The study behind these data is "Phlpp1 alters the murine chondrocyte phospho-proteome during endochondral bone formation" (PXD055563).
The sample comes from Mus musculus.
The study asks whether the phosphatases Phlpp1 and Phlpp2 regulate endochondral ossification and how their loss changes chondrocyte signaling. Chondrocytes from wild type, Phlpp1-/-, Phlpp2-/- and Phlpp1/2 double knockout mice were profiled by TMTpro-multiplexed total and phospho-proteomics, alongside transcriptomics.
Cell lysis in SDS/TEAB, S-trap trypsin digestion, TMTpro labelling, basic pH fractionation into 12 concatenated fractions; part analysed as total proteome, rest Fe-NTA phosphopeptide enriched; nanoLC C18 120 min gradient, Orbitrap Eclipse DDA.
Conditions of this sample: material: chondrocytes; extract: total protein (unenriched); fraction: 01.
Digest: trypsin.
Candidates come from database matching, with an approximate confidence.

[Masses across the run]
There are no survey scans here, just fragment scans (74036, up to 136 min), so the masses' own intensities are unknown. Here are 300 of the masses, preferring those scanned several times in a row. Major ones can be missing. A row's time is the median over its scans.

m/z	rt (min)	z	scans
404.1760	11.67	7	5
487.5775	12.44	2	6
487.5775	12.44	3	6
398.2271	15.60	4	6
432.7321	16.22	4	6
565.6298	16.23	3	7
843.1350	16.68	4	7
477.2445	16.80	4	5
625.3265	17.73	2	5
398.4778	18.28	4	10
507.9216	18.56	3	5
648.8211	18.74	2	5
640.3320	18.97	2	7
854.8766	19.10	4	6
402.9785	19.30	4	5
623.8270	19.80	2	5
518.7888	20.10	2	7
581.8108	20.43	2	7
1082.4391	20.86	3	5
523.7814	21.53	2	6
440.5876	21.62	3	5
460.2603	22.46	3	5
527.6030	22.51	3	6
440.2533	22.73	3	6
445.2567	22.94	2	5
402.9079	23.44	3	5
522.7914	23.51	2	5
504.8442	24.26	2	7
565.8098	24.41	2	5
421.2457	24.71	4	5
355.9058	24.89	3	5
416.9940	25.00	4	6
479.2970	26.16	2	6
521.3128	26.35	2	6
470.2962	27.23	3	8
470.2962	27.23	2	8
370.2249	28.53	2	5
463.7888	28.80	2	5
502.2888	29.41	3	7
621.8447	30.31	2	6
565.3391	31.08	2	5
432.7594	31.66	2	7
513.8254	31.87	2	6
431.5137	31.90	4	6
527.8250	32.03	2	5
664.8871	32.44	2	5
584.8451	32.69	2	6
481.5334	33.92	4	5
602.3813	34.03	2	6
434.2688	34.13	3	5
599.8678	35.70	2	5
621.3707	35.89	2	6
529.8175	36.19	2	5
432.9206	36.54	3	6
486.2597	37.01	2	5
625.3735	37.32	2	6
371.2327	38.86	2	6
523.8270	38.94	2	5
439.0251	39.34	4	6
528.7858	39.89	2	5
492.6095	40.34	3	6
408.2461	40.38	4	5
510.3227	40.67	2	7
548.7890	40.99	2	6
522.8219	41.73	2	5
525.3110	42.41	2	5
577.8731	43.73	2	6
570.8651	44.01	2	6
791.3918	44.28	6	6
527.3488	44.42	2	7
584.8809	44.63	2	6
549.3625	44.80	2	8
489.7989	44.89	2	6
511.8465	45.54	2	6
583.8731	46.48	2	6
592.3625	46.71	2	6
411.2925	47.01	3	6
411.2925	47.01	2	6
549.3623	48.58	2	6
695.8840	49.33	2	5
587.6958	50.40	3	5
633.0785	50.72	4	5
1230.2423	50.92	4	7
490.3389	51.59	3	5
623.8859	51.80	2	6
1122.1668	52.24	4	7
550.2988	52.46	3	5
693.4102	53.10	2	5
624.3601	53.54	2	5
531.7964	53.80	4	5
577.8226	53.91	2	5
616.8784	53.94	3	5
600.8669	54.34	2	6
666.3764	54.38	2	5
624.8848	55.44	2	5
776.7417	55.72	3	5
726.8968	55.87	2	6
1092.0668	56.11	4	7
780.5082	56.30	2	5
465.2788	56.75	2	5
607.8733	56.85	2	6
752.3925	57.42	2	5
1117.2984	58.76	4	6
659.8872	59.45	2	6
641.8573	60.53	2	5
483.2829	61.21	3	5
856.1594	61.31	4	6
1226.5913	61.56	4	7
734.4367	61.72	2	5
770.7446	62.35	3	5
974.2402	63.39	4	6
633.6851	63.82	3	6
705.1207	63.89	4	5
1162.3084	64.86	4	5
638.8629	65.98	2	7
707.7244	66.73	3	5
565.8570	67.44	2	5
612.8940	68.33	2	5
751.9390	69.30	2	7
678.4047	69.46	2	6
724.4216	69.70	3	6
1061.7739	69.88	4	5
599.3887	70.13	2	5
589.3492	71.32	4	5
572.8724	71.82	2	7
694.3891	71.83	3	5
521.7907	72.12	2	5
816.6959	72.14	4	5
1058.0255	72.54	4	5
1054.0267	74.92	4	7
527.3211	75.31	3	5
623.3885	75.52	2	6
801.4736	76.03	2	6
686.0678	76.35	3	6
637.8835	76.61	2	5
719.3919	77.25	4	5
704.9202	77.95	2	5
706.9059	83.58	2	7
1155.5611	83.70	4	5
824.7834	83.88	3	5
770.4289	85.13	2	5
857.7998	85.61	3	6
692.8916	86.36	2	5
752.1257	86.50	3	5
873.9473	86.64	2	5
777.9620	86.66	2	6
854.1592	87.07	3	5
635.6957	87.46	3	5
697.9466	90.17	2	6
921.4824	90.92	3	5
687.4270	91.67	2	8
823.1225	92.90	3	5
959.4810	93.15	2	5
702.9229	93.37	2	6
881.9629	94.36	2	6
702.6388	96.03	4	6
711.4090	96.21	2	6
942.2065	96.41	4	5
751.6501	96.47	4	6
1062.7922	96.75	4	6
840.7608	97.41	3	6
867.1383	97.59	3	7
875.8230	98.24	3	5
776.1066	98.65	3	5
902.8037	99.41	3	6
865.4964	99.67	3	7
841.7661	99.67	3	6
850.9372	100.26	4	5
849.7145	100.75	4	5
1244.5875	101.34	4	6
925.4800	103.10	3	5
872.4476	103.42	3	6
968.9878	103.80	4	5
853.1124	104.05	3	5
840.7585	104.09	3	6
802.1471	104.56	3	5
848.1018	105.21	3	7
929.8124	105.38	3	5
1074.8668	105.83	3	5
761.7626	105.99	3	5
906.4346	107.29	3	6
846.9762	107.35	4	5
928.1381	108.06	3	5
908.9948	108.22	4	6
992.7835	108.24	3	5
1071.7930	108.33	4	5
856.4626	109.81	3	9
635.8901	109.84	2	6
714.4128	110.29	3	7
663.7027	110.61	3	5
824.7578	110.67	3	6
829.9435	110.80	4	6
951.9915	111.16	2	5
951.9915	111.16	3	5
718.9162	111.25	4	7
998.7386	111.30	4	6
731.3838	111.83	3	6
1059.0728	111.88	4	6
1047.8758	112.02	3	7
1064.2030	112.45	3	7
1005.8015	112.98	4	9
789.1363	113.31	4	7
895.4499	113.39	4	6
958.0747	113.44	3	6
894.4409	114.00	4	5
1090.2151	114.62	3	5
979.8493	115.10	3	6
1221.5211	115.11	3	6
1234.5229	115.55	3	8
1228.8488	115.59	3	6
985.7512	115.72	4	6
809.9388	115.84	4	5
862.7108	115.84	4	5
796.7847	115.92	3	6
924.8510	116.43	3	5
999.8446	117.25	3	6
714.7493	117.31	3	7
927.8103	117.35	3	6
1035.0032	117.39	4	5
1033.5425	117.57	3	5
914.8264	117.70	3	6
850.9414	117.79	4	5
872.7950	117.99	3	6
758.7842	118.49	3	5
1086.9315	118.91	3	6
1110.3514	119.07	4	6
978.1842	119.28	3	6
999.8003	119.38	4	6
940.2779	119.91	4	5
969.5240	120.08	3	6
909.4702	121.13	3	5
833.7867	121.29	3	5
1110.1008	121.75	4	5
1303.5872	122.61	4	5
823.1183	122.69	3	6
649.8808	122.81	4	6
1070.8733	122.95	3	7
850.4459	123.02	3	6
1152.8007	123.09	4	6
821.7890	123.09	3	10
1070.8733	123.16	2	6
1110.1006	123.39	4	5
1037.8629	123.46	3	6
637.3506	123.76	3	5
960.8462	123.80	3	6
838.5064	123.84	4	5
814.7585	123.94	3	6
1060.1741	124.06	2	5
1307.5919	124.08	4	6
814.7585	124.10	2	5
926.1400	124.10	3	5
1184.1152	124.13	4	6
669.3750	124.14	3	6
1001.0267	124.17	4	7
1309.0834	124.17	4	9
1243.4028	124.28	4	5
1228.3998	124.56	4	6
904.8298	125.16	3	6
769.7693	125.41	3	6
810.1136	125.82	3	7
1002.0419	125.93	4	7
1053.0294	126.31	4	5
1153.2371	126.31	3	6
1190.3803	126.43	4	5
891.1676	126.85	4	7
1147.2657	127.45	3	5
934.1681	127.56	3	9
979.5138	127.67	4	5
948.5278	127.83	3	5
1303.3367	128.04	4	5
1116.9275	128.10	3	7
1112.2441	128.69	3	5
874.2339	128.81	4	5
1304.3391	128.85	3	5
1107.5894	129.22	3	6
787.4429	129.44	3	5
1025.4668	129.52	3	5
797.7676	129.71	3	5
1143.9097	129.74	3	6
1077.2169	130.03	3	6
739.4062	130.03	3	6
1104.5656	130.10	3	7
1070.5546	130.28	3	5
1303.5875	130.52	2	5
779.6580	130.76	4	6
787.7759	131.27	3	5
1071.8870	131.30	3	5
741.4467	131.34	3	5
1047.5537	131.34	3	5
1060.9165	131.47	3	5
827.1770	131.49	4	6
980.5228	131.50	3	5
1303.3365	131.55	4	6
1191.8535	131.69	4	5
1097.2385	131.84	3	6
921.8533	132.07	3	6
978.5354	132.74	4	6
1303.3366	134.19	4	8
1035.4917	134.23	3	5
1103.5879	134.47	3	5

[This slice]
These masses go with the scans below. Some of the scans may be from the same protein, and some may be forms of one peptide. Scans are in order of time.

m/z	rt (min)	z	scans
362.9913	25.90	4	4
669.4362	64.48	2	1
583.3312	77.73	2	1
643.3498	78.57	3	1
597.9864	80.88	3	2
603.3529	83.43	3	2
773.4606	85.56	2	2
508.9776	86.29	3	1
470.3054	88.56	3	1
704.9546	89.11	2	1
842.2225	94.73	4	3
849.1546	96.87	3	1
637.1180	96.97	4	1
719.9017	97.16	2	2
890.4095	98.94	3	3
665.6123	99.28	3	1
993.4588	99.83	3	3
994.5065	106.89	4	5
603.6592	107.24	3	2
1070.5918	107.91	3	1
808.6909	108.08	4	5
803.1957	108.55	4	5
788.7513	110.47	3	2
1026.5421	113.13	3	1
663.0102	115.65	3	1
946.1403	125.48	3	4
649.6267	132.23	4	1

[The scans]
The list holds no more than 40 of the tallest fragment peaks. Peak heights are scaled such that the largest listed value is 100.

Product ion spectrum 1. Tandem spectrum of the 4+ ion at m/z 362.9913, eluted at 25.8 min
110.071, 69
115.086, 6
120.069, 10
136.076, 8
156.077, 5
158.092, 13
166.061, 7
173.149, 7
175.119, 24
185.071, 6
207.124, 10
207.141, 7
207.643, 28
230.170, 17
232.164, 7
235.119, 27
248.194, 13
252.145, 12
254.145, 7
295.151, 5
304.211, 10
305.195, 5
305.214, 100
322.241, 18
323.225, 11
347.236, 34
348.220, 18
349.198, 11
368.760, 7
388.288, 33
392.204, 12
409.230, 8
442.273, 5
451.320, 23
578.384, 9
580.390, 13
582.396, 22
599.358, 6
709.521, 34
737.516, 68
Sequences that fit: no confident match

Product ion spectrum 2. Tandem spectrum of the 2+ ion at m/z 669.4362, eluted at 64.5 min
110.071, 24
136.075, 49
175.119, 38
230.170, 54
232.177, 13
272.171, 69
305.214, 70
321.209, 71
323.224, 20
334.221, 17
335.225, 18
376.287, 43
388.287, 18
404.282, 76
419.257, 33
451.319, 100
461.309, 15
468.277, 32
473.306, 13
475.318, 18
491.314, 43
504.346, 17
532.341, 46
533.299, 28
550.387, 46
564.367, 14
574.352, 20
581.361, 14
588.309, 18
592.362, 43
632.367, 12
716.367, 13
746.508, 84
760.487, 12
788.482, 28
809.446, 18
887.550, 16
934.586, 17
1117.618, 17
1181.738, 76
Sequences that fit:
* [TMTpro]-VSTPVVK[TMTpro] (prob. 0.98)
From: WW domain-containing adapter protein with coiled-coil (Wac, Q924H7)
Peak labels: 451.319 y1; 746.508 y4; 404.282 b1; 305.214 cleaved tag; 550.387 y2; 491.314 b2; 376.287 a1; 592.362 b3; 788.482 b5; 574.352 b3-H2O; 934.586 y6; 887.550 b6; 564.367 a3; 473.306 b2-H2O; 760.487 a5

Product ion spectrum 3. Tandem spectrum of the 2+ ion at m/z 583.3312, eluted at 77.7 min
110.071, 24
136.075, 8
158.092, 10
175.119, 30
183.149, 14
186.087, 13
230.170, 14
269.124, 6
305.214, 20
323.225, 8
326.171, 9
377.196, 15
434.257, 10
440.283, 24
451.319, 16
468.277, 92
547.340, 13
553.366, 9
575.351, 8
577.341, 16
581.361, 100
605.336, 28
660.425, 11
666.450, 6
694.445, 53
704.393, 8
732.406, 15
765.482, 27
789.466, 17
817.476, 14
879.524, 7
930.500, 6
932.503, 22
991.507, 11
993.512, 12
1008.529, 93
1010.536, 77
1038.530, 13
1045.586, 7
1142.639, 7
Sequences that fit:
* [TMTpro]-ELLEMAR (prob. 0.90)
From: Interferon regulatory factor 3 (Irf3, P70671)
Peak labels: 175.119 y1; 305.214 cleaved tag; 789.466 b4; 377.196 y3; 732.406 y6; 547.340 b2; 660.425 b3; 158.092 y1-NH3; 434.257 b1

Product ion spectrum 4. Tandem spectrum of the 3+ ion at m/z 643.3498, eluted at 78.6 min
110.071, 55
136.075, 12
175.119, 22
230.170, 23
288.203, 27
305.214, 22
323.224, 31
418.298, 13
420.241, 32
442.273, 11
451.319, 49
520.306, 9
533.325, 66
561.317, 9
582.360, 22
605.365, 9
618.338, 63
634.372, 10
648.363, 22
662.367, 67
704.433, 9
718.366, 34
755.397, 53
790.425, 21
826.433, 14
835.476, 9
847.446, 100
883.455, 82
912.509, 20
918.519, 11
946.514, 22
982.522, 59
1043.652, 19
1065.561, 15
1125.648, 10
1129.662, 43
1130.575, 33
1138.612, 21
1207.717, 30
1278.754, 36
Sequences that fit:
* [TMTpro]-DLEQGVVGAHGLLC[Carbamidomethyl]R (prob. 0.99)
From: Glyoxylate reductase/hydroxypyruvate reductase (Grhpr, Q91Z53)
Peak labels: 847.446 b5; 883.455 y8; 662.367 b3; 533.325 b2; 618.338 y5; 982.522 y9; 110.071 immonium H; 755.397 y6; 420.241 b1; 305.214 cleaved tag; 175.119 y1; 946.514 b6; 1138.612 y11; 790.425 b4; 826.433 y7; 918.519 a6; 634.372 a3; 561.317 y4

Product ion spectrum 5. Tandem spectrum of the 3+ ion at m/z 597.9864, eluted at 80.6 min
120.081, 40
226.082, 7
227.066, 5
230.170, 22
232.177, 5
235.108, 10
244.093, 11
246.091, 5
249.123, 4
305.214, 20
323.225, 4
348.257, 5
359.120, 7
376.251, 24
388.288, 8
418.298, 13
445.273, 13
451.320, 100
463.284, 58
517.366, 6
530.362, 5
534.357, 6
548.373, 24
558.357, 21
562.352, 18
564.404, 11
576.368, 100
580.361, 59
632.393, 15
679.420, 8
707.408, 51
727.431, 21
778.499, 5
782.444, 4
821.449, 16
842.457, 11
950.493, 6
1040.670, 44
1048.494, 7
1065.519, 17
Sequences that fit:
* [TMTpro]-ASLMNEDFEK[TMTpro] (prob. 0.99)
From: Protein kinase C and casein kinase substrate in neurons protein 2 (Pacsin2, Q9WVE8)
Peak labels: 576.368 b3; 451.320 y1; 580.361 y2; 463.284 b2; 707.408 b4; 120.081 immonium F; 376.251 b1; 548.373 a3; 558.357 b3-H2O; 727.431 y3; 305.214 cleaved tag; 562.352 y2-H2O; 1065.519 b7; 821.449 b5; 445.273 b2-H2O; 244.093 internal NE; 842.457 y4; 1048.494 b7-NH3; 359.120 internal NED; 226.082 internal NE-H2O; 950.493 b6; 246.091 internal MN; 348.257 a1

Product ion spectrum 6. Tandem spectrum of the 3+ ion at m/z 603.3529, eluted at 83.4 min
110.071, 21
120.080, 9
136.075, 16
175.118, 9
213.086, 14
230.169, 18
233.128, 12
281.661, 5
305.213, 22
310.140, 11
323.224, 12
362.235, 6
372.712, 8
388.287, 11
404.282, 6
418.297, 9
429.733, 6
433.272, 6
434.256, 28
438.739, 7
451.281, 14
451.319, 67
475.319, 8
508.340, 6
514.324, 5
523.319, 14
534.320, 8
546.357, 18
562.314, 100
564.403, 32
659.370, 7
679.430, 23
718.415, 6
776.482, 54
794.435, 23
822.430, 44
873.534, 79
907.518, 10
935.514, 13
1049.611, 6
Sequences that fit:
* [TMTpro]-EQPYLPPDIK[TMTpro] (prob. 0.99)
From: Eukaryotic translation initiation factor 2D (Eif2d, Q61211)
Peak labels: 562.314 b2; 873.534 y5; 451.319 y1; 776.482 y4; 822.430 b4; 564.403 y2; 434.256 b1; 794.435 a4; 679.430 y3; 305.213 cleaved tag; 136.075 immonium Y; 213.086 internal PD; 935.514 b5; 310.140 internal PPD; 907.518 a5; 534.320 a2; 659.370 b3

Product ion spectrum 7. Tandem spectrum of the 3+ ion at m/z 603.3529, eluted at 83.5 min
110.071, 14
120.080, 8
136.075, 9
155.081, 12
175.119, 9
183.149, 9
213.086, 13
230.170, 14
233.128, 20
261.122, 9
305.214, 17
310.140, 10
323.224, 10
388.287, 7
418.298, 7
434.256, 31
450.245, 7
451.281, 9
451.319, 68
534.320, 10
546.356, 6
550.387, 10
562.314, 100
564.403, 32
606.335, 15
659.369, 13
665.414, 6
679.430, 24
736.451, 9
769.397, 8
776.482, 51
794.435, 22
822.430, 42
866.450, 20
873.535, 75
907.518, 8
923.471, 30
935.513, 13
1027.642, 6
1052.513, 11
The same precursor as scan 6 and at about the same time. The peaks in common include that scan's b3, b4, b5, y1, y2, y3, y4 and y5.
Sequences that fit:
* [TMTpro]-EQPYLPPDIK[TMTpro] (prob. 0.99)
From: Eukaryotic translation initiation factor 2D (Eif2d, Q61211)
Peak labels: 562.314 b2; 873.535 y5; 451.319 y1; 776.482 y4; 822.430 b4; 564.403 y2; 434.256 b1; 679.430 y3; 794.435 a4; 233.128 internal PY-CO; 305.214 cleaved tag; 935.513 b5; 213.086 internal PD; 659.369 b3; 534.320 a2; 310.140 internal PPD; 136.075 immonium Y; 261.122 internal PY; 907.518 a5

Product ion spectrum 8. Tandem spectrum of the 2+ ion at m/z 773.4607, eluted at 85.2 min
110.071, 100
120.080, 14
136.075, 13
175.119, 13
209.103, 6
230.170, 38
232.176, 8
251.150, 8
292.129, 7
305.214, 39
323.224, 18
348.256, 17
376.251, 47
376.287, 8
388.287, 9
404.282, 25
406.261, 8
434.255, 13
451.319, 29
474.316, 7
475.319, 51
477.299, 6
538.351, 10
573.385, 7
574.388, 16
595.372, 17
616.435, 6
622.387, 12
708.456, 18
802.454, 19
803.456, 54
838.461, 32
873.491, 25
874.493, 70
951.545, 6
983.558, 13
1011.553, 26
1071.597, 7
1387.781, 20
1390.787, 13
Sequences that fit:
* [TMTpro]-AVFTDLGSK[TMTpro] (prob. 0.99)
From: Dedicator of cytokinesis protein 1 (Dock1, Q8BUR4)
Peak labels: 475.319 b2; 376.251 b1; 305.214 cleaved tag; 838.461 b5; 451.319 y1; 708.456 y4; 348.256 a1; 595.372 y3; 120.080 immonium F; 622.387 b3; 538.351 y2; 1071.597 y7; 951.545 b6

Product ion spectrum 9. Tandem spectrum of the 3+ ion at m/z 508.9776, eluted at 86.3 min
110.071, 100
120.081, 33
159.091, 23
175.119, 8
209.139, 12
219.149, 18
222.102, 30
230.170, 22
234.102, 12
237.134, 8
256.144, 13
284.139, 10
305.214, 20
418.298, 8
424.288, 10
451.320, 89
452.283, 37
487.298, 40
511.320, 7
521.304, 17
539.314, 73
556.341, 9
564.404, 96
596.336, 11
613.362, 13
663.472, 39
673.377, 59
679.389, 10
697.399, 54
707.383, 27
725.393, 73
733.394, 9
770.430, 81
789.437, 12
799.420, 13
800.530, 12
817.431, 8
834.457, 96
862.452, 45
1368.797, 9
Sequences that fit:
* [TMTpro]-FSWHVIK[TMTpro] (prob. 0.99)
From: Glutathione reductase, mitochondrial (Gsr, P47791)
Peak labels: 110.071 immonium H; 564.404 y2; 834.457 a4; 451.320 y1; 725.393 b3; 539.314 b2; 697.399 a3; 862.452 b4; 663.472 y3; 452.283 b1; 120.081 immonium F; 707.383 b3-H2O; 159.091 immonium W; 305.214 cleaved tag; 521.304 b2-H2O; 209.139 internal HV-CO; 800.530 y4; 424.288 a1; 237.134 internal HV; 511.320 a2

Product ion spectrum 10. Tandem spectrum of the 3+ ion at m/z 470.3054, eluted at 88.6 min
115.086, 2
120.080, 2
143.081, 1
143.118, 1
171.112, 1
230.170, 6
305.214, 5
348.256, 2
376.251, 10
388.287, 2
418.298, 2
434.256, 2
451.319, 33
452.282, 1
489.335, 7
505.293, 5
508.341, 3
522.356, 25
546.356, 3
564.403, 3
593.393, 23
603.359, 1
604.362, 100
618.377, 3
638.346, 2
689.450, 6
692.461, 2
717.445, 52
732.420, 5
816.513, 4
Sequences that fit:
* [TMTpro]-ALDLVAAK[TMTpro] (prob. 0.99)
From: 26S proteasome non-ATPase regulatory subunit 3 (Psmd3, P14685)
Peak labels: 604.362 b3; 717.445 b4; 451.319 y1; 522.356 y2; 593.393 y3; 376.251 b1; 489.335 b2; 689.450 a4; 305.214 cleaved tag; 816.513 b5; 115.086 internal AA-CO; 348.256 a1; 692.461 y4; 171.112 internal VA; 143.118 internal VA-CO; 143.081 internal AA

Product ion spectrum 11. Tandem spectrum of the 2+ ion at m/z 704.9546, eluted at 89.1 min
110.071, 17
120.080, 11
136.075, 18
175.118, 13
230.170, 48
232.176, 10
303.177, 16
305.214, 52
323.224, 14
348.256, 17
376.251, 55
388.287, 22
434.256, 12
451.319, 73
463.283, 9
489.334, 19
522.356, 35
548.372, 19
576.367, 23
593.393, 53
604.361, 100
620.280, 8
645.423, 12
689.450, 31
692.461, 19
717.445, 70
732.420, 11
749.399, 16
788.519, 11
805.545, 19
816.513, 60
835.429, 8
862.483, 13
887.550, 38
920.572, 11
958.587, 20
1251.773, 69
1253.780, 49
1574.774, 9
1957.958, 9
Same neutral mass as scan 10, in a different charge state. Shared peaks include scan 10's b2, b3, b4, b5, y1, y2, y3 and y4.
Sequences that fit:
* [TMTpro]-ALDLVAAK[TMTpro] (prob. 0.99)
From: 26S proteasome non-ATPase regulatory subunit 3 (Psmd3, P14685)
Peak labels: 604.361 b3; 451.319 y1; 717.445 b4; 816.513 b5; 376.251 b1; 593.393 y3; 305.214 cleaved tag; 887.550 b6; 522.356 y2; 689.450 a4; 576.367 a3; 958.587 b7; 692.461 y4; 489.334 b2; 805.545 y5; 348.256 a1; 788.519 y5-NH3; 920.572 y6

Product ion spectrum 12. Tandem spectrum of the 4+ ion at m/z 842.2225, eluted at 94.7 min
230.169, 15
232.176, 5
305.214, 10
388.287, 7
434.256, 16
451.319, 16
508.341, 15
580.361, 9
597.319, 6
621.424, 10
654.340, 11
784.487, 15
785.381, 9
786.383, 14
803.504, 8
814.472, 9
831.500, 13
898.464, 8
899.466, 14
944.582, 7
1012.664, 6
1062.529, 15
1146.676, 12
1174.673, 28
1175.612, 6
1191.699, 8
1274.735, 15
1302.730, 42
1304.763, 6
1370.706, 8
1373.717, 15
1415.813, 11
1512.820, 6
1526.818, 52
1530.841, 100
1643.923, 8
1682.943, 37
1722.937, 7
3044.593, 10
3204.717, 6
Sequences that fit:
* [TMTpro]-RIQEITEQLDITTSEYEK[TMTpro]EK[TMTpro] (prob. 0.99)
From: 60 kDa heat shock protein, mitochondrial (Hspd1, P63038)
Peak labels: 1530.841 b10; 1302.730 b8; 1174.673 b7; 451.319 y1; 1274.735 a8; 831.500 b4; 1146.676 a7; 1415.813 b9; 305.214 cleaved tag; 814.472 b4-NH3; 580.361 y2; 1643.923 b11; 803.504 a4; 944.582 b5; 1722.937 y9; 1512.820 b10-H2O; 1304.763 y5; 1012.664 y3
Another precursor seems to contribute: [TMTpro]-EYGMIYLGK[TMTpro], charge 2, m/z 841.48; its peaks: 508.341 y2; 597.319 b2; 621.424 y3; 654.340 b3; 784.487 y4; 785.381 b4; 898.464 b5

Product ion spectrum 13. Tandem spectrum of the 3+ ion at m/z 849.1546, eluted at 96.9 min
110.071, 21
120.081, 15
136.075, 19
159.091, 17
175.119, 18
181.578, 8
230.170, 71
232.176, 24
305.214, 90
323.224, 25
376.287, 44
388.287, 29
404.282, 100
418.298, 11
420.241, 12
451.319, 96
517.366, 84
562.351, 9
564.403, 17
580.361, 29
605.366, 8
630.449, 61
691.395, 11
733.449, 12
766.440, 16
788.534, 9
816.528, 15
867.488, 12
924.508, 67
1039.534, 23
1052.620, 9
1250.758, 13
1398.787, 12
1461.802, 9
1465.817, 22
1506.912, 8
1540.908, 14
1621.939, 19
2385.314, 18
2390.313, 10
Sequences that fit:
* [TMTpro]-VIIWK[TMTpro]EEN[Deamidated]GTWEK[TMTpro] (prob. 0.99)
From: Protein SEC13 homolog (Sec13, Q9D1M0)
Peak labels: 404.282 b1; 451.319 y1; 305.214 cleaved tag; 517.366 b2; 924.508 y5; 630.449 b3; 376.287 a1; 580.361 y2; 1039.534 y6; 1621.939 b8; 159.091 immonium W; 766.440 y3; 816.528 b4; 867.488 y4; 691.395 internal K[TMTpro]EE; 562.351 y2-H2O; 788.534 a4; 1506.912 b7

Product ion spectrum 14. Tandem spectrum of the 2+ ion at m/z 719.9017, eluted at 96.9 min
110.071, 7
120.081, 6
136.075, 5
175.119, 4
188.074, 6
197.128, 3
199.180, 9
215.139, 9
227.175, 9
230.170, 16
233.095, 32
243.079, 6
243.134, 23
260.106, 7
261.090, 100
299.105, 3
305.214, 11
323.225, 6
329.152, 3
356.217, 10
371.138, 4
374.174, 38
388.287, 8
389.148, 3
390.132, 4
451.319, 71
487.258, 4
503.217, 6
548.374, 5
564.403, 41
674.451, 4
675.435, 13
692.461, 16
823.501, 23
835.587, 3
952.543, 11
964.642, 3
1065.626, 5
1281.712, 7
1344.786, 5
Sequences that fit:
* MEILEMQLK[TMTpro] (prob. 0.99)
From: Tropomyosin alpha-4 chain (Tpm4, Q6IRU2)
Peak labels: 261.090 b2; 451.319 y1; 564.403 y2; 374.174 b3; 233.095 a2; 823.501 y4; 243.134 internal EI; 692.461 y3; 675.435 y3-NH3; 305.214 cleaved tag; 952.543 y5; 356.217 internal EIL; 227.175 internal IL; 215.139 internal EI-CO; 199.180 internal IL-CO; 260.106 internal MQ; 243.079 b2-H2O; 1065.626 y6; 487.258 b4; 371.138 internal EMQ-H2O; 674.451 y3-H2O; 389.148 internal EMQ

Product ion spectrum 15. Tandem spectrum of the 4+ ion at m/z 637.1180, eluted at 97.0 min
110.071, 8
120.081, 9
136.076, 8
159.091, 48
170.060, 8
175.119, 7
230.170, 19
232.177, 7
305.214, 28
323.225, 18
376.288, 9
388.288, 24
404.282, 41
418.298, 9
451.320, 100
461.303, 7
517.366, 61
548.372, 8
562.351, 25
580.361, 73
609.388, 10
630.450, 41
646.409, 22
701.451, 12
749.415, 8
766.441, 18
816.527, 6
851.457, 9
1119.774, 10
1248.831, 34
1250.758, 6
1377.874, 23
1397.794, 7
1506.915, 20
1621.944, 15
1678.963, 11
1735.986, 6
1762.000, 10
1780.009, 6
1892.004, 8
The same neutral mass as scan 13, at another charge and at about the same time. The peaks in common include scan 13's b2, b3, b4, b7, b8, y1, y2 and y3.
Sequences that fit:
* [TMTpro]-VIIWK[TMTpro]EEN[Deamidated]GTWEK[TMTpro] (prob. 0.98)
From: Protein SEC13 homolog (Sec13, Q9D1M0)
Peak labels: 451.320 y1; 580.361 y2; 517.366 b2; 159.091 immonium W; 404.282 b1; 630.450 b3; 1248.831 b5; 305.214 cleaved tag; 562.351 y2-H2O; 1377.874 b6; 1506.915 b7; 766.441 y3; 1621.944 b8; 1678.963 b9; 1762.000 b10-H2O; 376.288 a1; 749.415 y3-NH3; 816.527 b4; 1780.009 b10

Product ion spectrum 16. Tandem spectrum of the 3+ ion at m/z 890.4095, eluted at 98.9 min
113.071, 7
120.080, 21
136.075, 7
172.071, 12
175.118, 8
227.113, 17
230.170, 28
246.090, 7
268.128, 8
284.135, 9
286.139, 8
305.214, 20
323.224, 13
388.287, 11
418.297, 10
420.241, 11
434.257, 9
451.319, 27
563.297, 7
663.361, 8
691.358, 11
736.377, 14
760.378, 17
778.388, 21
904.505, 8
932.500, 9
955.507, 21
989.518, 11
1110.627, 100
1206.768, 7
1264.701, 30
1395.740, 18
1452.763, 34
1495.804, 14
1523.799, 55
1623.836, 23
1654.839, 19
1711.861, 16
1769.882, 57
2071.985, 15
Sequences that fit:
* [TMTpro]-EEK[TMTpro]DPGMGAMGGMGGGMGGGMF (prob. 0.90)
From: 60 kDa heat shock protein, mitochondrial (Hspd1, P63038)
Peak labels: 1110.627 b4; 1523.799 b9; 1452.763 b8; 1264.701 b6; 120.080 immonium F; 305.214 cleaved tag; 1654.839 b10; 1395.740 b7; 1711.861 b11; 1495.804 a9; 172.071 internal GGG; 434.257 b1; 246.090 internal GMG; 563.297 b2

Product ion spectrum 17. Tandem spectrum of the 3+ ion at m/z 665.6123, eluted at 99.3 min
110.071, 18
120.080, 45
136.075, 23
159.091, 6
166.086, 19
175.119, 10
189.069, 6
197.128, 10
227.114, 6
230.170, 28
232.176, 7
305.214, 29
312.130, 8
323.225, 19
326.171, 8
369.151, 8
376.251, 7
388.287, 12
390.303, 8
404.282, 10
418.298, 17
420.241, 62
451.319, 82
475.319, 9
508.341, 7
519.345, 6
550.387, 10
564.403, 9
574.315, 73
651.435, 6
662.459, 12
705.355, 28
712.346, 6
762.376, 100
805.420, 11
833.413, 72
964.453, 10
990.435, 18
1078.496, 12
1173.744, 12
Sequences that fit:
* [TMTpro]-DPGMGAMGGMGGGM[Oxidation]GGGMF (prob. 0.35)
* [TMTpro]-DPGMGAMGGM[Oxidation]GGGMGGGMF (prob. 0.30)
* [TMTpro]-DPGMGAMGGMGGGMGGGM[Oxidation]F (prob. 0.25)
From: 60 kDa heat shock protein, mitochondrial (Hspd1, P63038)
Peak labels for the first candidate: 762.376 b5; 574.315 b3; 833.413 b6; 420.241 b1; 120.080 immonium F; 305.214 cleaved tag; 705.355 b4; 166.086 y1; 1078.496 b9; 805.420 a6; 964.453 b7; 189.069 internal GM

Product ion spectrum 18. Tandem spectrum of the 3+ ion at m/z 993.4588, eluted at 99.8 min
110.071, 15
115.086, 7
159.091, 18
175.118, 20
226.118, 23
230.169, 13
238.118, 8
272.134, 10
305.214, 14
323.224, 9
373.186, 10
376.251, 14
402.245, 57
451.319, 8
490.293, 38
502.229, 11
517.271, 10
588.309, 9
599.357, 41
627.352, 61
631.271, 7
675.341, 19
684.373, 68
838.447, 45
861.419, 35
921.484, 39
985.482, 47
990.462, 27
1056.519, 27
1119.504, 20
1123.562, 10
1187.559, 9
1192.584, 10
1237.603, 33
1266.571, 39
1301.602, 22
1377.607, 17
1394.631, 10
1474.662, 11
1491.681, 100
Sequences that fit:
* [TMTpro]-ANHGPGM[Oxidation]AMNWPQFEEWSADLNR (prob. 0.98)
From: Protein kinase C and casein kinase substrate in neurons protein 2 (Pacsin2, Q9WVE8)
Peak labels: 1491.681 y12; 684.373 b4; 627.352 b3; 402.245 y3; 985.482 b7; 838.447 b6; 599.357 a3; 921.484 b7-CH4SO; 1266.571 y10; 490.293 b2; 861.419 y7; 1237.603 b10-CH4SO; 990.462 y8; 1056.519 b8; 226.118 internal PQ; 1301.602 b10; 175.118 y1; 1119.504 y9; 675.341 y6; 159.091 immonium W; 1377.607 y11-NH3; 110.071 immonium H; 305.214 cleaved tag; 376.251 b1; 1474.662 y12-NH3; 502.229 internal PQFE; 1123.562 b9-CH4SO; 517.271 y4; 272.134 y2-NH3; 373.186 internal PQF; 1394.631 y11; 1187.559 b9; 588.309 y5; 631.271 internal PQFEE

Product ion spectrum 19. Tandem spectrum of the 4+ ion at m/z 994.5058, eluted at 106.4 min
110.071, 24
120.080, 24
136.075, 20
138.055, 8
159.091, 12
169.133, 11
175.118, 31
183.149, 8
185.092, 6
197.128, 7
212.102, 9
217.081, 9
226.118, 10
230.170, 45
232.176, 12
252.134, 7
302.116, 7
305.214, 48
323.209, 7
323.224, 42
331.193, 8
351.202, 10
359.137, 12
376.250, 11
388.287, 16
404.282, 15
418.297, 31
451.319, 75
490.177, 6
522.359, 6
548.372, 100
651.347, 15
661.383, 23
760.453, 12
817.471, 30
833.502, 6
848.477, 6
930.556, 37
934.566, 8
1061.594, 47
Sequences that fit:
* [TMTpro]-IQDVGLMPMGGM[Oxidation]VPGPVSAAAPASEAAEEEDVPK[TMTpro] (prob. 0.30)
* [TMTpro]-IQDVGLMPM[Oxidation]GGMVPGPVSAAAPASEAAEEEDVPK[TMTpro] (prob. 0.25)
From: Large ribosomal subunit protein bL12m (Mrpl12, Q9DB15), if the peptide is right
Peak labels for the first candidate: 548.372 y2; 451.319 y1; 305.214 cleaved tag; 1061.594 b7; 930.556 b6; 418.297 b1; 817.471 b5; 661.383 b3; 760.453 b4; 169.133 internal VP-CO; 351.202 internal VPGP; 217.081 internal SE; 197.128 internal VP; 252.134 internal PGP; 490.177 internal PMGGM[Oxidation]

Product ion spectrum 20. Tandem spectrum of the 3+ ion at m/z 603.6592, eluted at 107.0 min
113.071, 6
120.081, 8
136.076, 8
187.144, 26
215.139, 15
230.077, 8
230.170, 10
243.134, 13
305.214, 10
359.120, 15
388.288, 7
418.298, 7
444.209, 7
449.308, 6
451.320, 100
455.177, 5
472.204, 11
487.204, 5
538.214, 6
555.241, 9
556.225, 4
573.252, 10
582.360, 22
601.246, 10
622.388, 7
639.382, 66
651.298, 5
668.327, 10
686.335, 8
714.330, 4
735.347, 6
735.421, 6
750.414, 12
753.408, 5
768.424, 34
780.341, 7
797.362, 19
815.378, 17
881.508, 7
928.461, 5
Sequences that fit:
* TLNDELEIIEGMK[TMTpro] (prob. 0.99)
From: 60 kDa heat shock protein, mitochondrial (Hspd1, P63038)
Peak labels: 451.320 y1; 639.382 y3; 768.424 y4; 187.144 a2; 582.360 y2; 797.362 b7-H2O; 815.378 b7; 359.120 internal NDE; 215.139 b2; 243.134 internal EL; 750.414 y4-H2O; 472.204 internal LNDE; 305.214 cleaved tag; 573.252 b5; 668.327 b6-H2O; 555.241 b5-H2O; 686.335 b6; 230.077 internal ND; 444.209 b4; 881.508 y5; 928.461 b8; 487.204 internal DELE; 556.225 b5-NH3

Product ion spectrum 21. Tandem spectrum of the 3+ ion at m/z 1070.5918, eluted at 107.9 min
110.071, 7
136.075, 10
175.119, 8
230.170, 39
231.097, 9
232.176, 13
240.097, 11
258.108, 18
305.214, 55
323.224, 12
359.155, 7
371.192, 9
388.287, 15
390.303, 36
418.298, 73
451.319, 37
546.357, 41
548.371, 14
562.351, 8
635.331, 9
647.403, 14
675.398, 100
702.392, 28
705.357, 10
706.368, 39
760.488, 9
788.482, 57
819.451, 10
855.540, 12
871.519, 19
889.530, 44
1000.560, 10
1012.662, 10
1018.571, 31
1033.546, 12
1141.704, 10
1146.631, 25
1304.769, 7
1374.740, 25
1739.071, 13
Relative to scan 12, this peptide measures about 156.11 Da lighter. Recurring here: scan 12's y1, y3 and y5. Moved by the same mass: that scan's b4 to 675.398 (b3 here), b5 to 788.482 (b4 here), b7 to 1018.571 (b6 here), b8 to 1146.631 (b7 here), b10 to 1374.740 (b9 here).
Sequences that fit:
* [TMTpro]-IQEITEQLDITTSEYEK[TMTpro]EK[TMTpro] (prob. 0.99)
From: 60 kDa heat shock protein, mitochondrial (Hspd1, P63038)
Peak labels: 675.398 b3; 418.298 b1; 788.482 b4; 305.214 cleaved tag; 889.530 b5; 546.357 b2; 451.319 y1; 390.303 a1; 1018.571 b6; 1146.631 b7; 1374.740 b9; 871.519 b5-H2O; 258.108 internal QE; 647.403 a3; 240.097 internal QE-H2O; 136.075 immonium Y; 1141.704 y4; 1000.560 b6-H2O; 1012.662 y3; 760.488 a4; 371.192 internal QEI; 231.097 internal TE; 562.351 y2-H2O; 359.155 internal TEQ; 1304.769 y5

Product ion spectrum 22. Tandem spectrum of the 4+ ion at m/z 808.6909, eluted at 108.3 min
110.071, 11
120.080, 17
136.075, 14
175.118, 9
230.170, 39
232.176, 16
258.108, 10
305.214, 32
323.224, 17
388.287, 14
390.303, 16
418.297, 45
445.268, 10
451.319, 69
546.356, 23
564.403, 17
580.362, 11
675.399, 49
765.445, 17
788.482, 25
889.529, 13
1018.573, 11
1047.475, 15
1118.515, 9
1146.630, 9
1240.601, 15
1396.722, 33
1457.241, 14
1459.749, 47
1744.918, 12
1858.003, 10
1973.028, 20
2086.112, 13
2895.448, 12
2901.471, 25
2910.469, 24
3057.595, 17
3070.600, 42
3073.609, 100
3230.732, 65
Relative to scan 21, this peptide measures about 21.98 Da heavier. Recurring here: scan 21's b1, b2, b3, b4, b5, b6, b7 and y1.
Sequences that fit:
* [TMTpro]-IQEITEQLDITTSEYEK[TMTpro]EK[TMTpro], carrying a sodium ion in place of a proton (+21.982 Da) at an undetermined site (prob. 0.90)
From: 60 kDa heat shock protein, mitochondrial (Hspd1, P63038)
Peak labels: 451.319 y1; 675.399 b3; 418.297 b1; 305.214 cleaved tag; 788.482 b4; 546.356 b2; 1973.028 y11; 390.303 a1; 136.075 immonium Y; 2086.112 y12; 889.529 b5; 1744.918 y9; 580.362 y2; 1018.573 b6; 1858.003 y10; 1146.630 b7

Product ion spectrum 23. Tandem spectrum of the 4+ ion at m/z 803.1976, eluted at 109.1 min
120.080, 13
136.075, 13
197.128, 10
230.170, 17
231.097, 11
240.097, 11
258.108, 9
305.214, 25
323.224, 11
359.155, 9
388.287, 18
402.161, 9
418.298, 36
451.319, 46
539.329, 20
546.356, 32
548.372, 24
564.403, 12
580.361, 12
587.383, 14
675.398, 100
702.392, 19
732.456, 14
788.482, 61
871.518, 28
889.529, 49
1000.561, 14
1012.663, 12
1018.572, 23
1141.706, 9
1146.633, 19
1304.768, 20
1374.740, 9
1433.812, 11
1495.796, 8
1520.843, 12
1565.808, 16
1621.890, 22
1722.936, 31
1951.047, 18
Same neutral mass as scan 21, at another charge. Recurring here: that scan's b5, b6, b7, b9, y1, y3, y4 and y5.
Sequences that fit:
* [TMTpro]-IQEITEQLDITTSEYEK[TMTpro]EK[TMTpro] (prob. 0.99)
From: 60 kDa heat shock protein, mitochondrial (Hspd1, P63038)
Peak labels: 675.398 b3; 788.482 b4; 889.529 b5; 451.319 y1; 418.298 b1; 546.356 b2; 1722.936 y9; 871.518 b5-H2O; 305.214 cleaved tag; 1018.572 b6; 1621.890 y8; 1304.768 y5; 1146.633 b7; 1951.047 y11; 1000.561 b6-H2O; 136.075 immonium Y; 1520.843 y7; 580.361 y2; 1012.663 y3; 231.097 internal TE; 1433.812 y6; 240.097 internal QE-H2O; 359.155 internal TEQ; 1374.740 b9; 1141.706 y4; 258.108 internal QE

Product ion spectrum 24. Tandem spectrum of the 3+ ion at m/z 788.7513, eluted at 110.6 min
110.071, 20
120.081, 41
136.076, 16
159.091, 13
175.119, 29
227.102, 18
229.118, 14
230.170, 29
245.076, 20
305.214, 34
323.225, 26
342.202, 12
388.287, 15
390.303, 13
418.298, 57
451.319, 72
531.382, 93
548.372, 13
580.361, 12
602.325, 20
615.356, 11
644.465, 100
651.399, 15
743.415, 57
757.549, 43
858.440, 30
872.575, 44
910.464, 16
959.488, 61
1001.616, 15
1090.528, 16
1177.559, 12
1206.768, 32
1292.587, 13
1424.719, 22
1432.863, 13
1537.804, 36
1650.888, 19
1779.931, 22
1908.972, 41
Sequences that fit:
* [TMTpro]-IIILDEADSMTDGAQQALR (prob. 0.99)
From: Replication factor C subunit 2 (Rfc2, Q9WUK4)
Peak labels: 644.465 b3; 531.382 b2; 959.488 y9; 418.298 b1; 743.415 y7; 872.575 b5; 757.549 b4; 305.214 cleaved tag; 858.440 y8; 175.119 y1; 245.076 internal DE; 1090.528 y10; 1001.616 b6; 229.118 internal LD; 1292.587 y12; 390.303 a1; 1177.559 y11; 342.202 internal ILD; 615.356 y5

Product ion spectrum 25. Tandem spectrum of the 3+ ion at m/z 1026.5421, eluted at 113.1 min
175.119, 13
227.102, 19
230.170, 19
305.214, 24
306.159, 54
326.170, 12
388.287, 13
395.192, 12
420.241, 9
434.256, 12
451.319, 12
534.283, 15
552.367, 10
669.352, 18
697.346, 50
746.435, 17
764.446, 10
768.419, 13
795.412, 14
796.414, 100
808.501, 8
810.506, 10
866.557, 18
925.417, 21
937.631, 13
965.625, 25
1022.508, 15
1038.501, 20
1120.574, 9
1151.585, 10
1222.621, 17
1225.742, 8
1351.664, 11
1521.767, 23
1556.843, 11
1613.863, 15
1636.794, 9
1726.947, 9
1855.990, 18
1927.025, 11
Sequences that fit:
* [TMTpro]-EK[TMTpro]VPYTDDGLEAIIFTAQGDMR (prob. 0.99)
From: Replication factor C subunit 2 (Rfc2, Q9WUK4)
Peak labels: 306.159 y2; 965.625 b3; 305.214 cleaved tag; 1521.767 y14; 925.417 y8; 1038.501 y9; 1855.990 b11; 866.557 b2; 1222.621 y11; 1613.863 b9; 175.119 y1; 937.631 a3; 434.256 b1; 1927.025 b12; 1351.664 y12; 1556.843 b8; 1151.585 y10; 1726.947 b10; 1636.794 y15; 1225.742 b5

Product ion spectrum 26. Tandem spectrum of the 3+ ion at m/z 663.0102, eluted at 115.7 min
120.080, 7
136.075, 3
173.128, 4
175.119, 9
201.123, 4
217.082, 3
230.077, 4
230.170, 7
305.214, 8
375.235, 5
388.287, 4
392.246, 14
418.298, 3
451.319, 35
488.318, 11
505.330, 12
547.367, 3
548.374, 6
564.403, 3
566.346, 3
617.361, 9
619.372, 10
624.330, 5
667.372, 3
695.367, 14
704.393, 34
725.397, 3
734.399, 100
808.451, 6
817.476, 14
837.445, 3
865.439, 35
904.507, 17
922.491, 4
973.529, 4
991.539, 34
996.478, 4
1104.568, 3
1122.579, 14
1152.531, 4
Sequences that fit:
* [TMTpro]-SINDMMSSLSELTVR (prob. 0.99)
From: Dedicator of cytokinesis protein 1 (Dock1, Q8BUR4)
Peak labels: 734.399 b4; 865.439 b5; 991.539 y9; 704.393 y6; 904.507 y8; 1122.579 y10; 817.476 y7; 392.246 b1; 505.330 b2; 488.318 y4; 619.372 b3; 175.119 y1; 617.361 y5; 305.214 cleaved tag; 375.235 y3; 1152.531 b8-H2O; 973.529 y9-H2O; 201.123 internal SL; 996.478 b6; 230.077 internal ND; 173.128 internal SL-CO; 837.445 a5; 217.082 internal SE; 1104.568 y10-H2O

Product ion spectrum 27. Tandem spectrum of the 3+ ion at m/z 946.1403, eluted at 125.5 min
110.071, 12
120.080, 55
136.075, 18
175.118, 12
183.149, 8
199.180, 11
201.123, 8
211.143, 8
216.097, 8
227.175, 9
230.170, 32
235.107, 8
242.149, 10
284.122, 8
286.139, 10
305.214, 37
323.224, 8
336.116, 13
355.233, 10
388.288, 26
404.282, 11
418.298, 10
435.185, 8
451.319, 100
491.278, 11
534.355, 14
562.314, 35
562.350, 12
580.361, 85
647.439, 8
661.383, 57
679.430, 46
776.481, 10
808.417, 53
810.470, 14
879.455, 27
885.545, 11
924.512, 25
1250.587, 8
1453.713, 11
Sequences that fit:
* ILQSSSEVGYDAMLGDFVNMVEK[TMTpro] (prob. 0.90)
From: 60 kDa heat shock protein, mitochondrial (Hspd1, P63038)
Peak labels: 451.319 y1; 580.361 y2; 120.080 immonium F; 679.430 y3; 305.214 cleaved tag; 924.512 y5; 136.075 immonium Y; 810.470 y4; 336.116 internal GYD; 562.350 y2-H2O; 199.180 a2; 242.149 internal LQ; 355.233 b3; 286.139 internal EVG; 227.175 b2; 1250.587 b12; 216.097 internal QS; 435.185 internal VGYD

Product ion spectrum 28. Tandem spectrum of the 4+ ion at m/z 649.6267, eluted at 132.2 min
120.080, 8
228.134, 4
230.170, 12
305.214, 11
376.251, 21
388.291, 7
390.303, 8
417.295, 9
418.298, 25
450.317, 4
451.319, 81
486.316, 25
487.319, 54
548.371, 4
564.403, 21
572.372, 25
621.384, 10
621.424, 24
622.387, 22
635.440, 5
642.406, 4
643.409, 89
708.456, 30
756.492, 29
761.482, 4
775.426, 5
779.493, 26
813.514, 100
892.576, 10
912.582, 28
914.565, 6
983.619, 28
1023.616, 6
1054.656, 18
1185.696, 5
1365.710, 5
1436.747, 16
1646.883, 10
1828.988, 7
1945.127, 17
Sequences that fit:
* [TMTpro]-APVAIGVAAMSTAQMLASGLK[TMTpro] (prob. 0.99)
From: Eukaryotic translation initiation factor 2D (Eif2d, Q61211)
Peak labels: 813.514 b6; 643.409 b4; 451.319 y1; 708.456 y4; 756.492 b5; 912.582 b7; 983.619 b8; 779.493 y5; 572.372 b3; 621.424 y3; 564.403 y2; 376.251 b1; 1054.656 b9; 305.214 cleaved tag; 892.576 y6; 1023.616 y7; 1185.696 b10; 228.134 internal GVA; 761.482 y5-H2O

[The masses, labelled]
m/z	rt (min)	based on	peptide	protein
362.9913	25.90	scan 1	unknown	-
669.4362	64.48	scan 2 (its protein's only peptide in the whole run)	[TMTpro]-VSTPVVK[TMTpro]	Wac (rests on one peptide)
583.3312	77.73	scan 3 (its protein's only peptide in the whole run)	[TMTpro]-ELLEMAR	Irf3 (rests on one peptide)
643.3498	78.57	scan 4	[TMTpro]-DLEQGVVGAHGLLC[Carbamidomethyl]R	Grhpr
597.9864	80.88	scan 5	[TMTpro]-ASLMNEDFEK[TMTpro]	Pacsin2
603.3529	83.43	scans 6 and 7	[TMTpro]-EQPYLPPDIK[TMTpro]	Eif2d
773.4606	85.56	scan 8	[TMTpro]-AVFTDLGSK[TMTpro]	Dock1
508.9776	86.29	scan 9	[TMTpro]-FSWHVIK[TMTpro]	Gsr
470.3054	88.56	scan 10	[TMTpro]-ALDLVAAK[TMTpro]	Psmd3
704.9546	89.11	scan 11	[TMTpro]-ALDLVAAK[TMTpro]	Psmd3
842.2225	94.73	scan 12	[TMTpro]-RIQEITEQLDITTSEYEK[TMTpro]EK[TMTpro]	Hspd1
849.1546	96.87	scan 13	[TMTpro]-VIIWK[TMTpro]EEN[Deamidated]GTWEK[TMTpro]	Sec13
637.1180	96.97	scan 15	[TMTpro]-VIIWK[TMTpro]EEN[Deamidated]GTWEK[TMTpro]	Sec13
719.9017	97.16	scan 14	MEILEMQLK[TMTpro]	Tpm4
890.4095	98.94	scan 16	[TMTpro]-EEK[TMTpro]DPGMGAMGGMGGGMGGGMF	Hspd1
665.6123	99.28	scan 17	[TMTpro]-DPGMGAMGGMGGGM[Oxidation]GGGMF (site uncertain)	Hspd1
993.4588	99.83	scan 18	[TMTpro]-ANHGPGM[Oxidation]AMNWPQFEEWSADLNR	Pacsin2
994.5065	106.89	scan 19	[TMTpro]-IQDVGLMPMGGM[Oxidation]VPGPVSAAAPASEAAEEEDVPK[TMTpro] (only a guess)	Mrpl12, if the peptide is right
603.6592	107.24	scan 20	TLNDELEIIEGMK[TMTpro]	Hspd1
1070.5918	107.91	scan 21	[TMTpro]-IQEITEQLDITTSEYEK[TMTpro]EK[TMTpro]	Hspd1
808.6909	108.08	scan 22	[TMTpro]-IQEITEQLDITTSEYEK[TMTpro]EK[TMTpro], carrying a sodium ion in place of a proton (+21.982 Da) at an undetermined site	Hspd1
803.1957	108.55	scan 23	[TMTpro]-IQEITEQLDITTSEYEK[TMTpro]EK[TMTpro]	Hspd1
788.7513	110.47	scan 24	[TMTpro]-IIILDEADSMTDGAQQALR	Rfc2
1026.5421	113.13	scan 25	[TMTpro]-EK[TMTpro]VPYTDDGLEAIIFTAQGDMR	Rfc2
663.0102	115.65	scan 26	[TMTpro]-SINDMMSSLSELTVR	Dock1
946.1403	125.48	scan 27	ILQSSSEVGYDAMLGDFVNMVEK[TMTpro]	Hspd1
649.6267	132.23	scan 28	[TMTpro]-APVAIGVAAMSTAQMLASGLK[TMTpro]	Eif2d

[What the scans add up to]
- Scans 5 and 18: 2 peptides of Protein kinase C and casein kinase substrate in neurons protein 2 (Pacsin2, Q9WVE8). These scans cover residues 102-111 and 288-310 of its 486 residues.
- Scans 6, 7 and 28: 2 peptides of Eukaryotic translation initiation factor 2D (Eif2d, Q61211). These scans cover residues 142-162 and 360-369 of its 570 residues.
- Scans 8 and 26: 2 peptides of Dedicator of cytokinesis protein 1 (Dock1, Q8BUR4). These scans cover residues 280-288 and 778-792 of its 1865 residues.
- Scans 12, 16, 17, 20, 21, 22, 23 and 27: 6 peptides of 60 kDa heat shock protein, mitochondrial (Hspd1, P63038). These scans cover residues 206-218, 370-389, 494-516 and 552-573 of its 573 residues.
- Scans 24 and 25: 2 peptides of Replication factor C subunit 2 (Rfc2, Q9WUK4). These scans cover residues 132-150 and 204-225 of its 349 residues.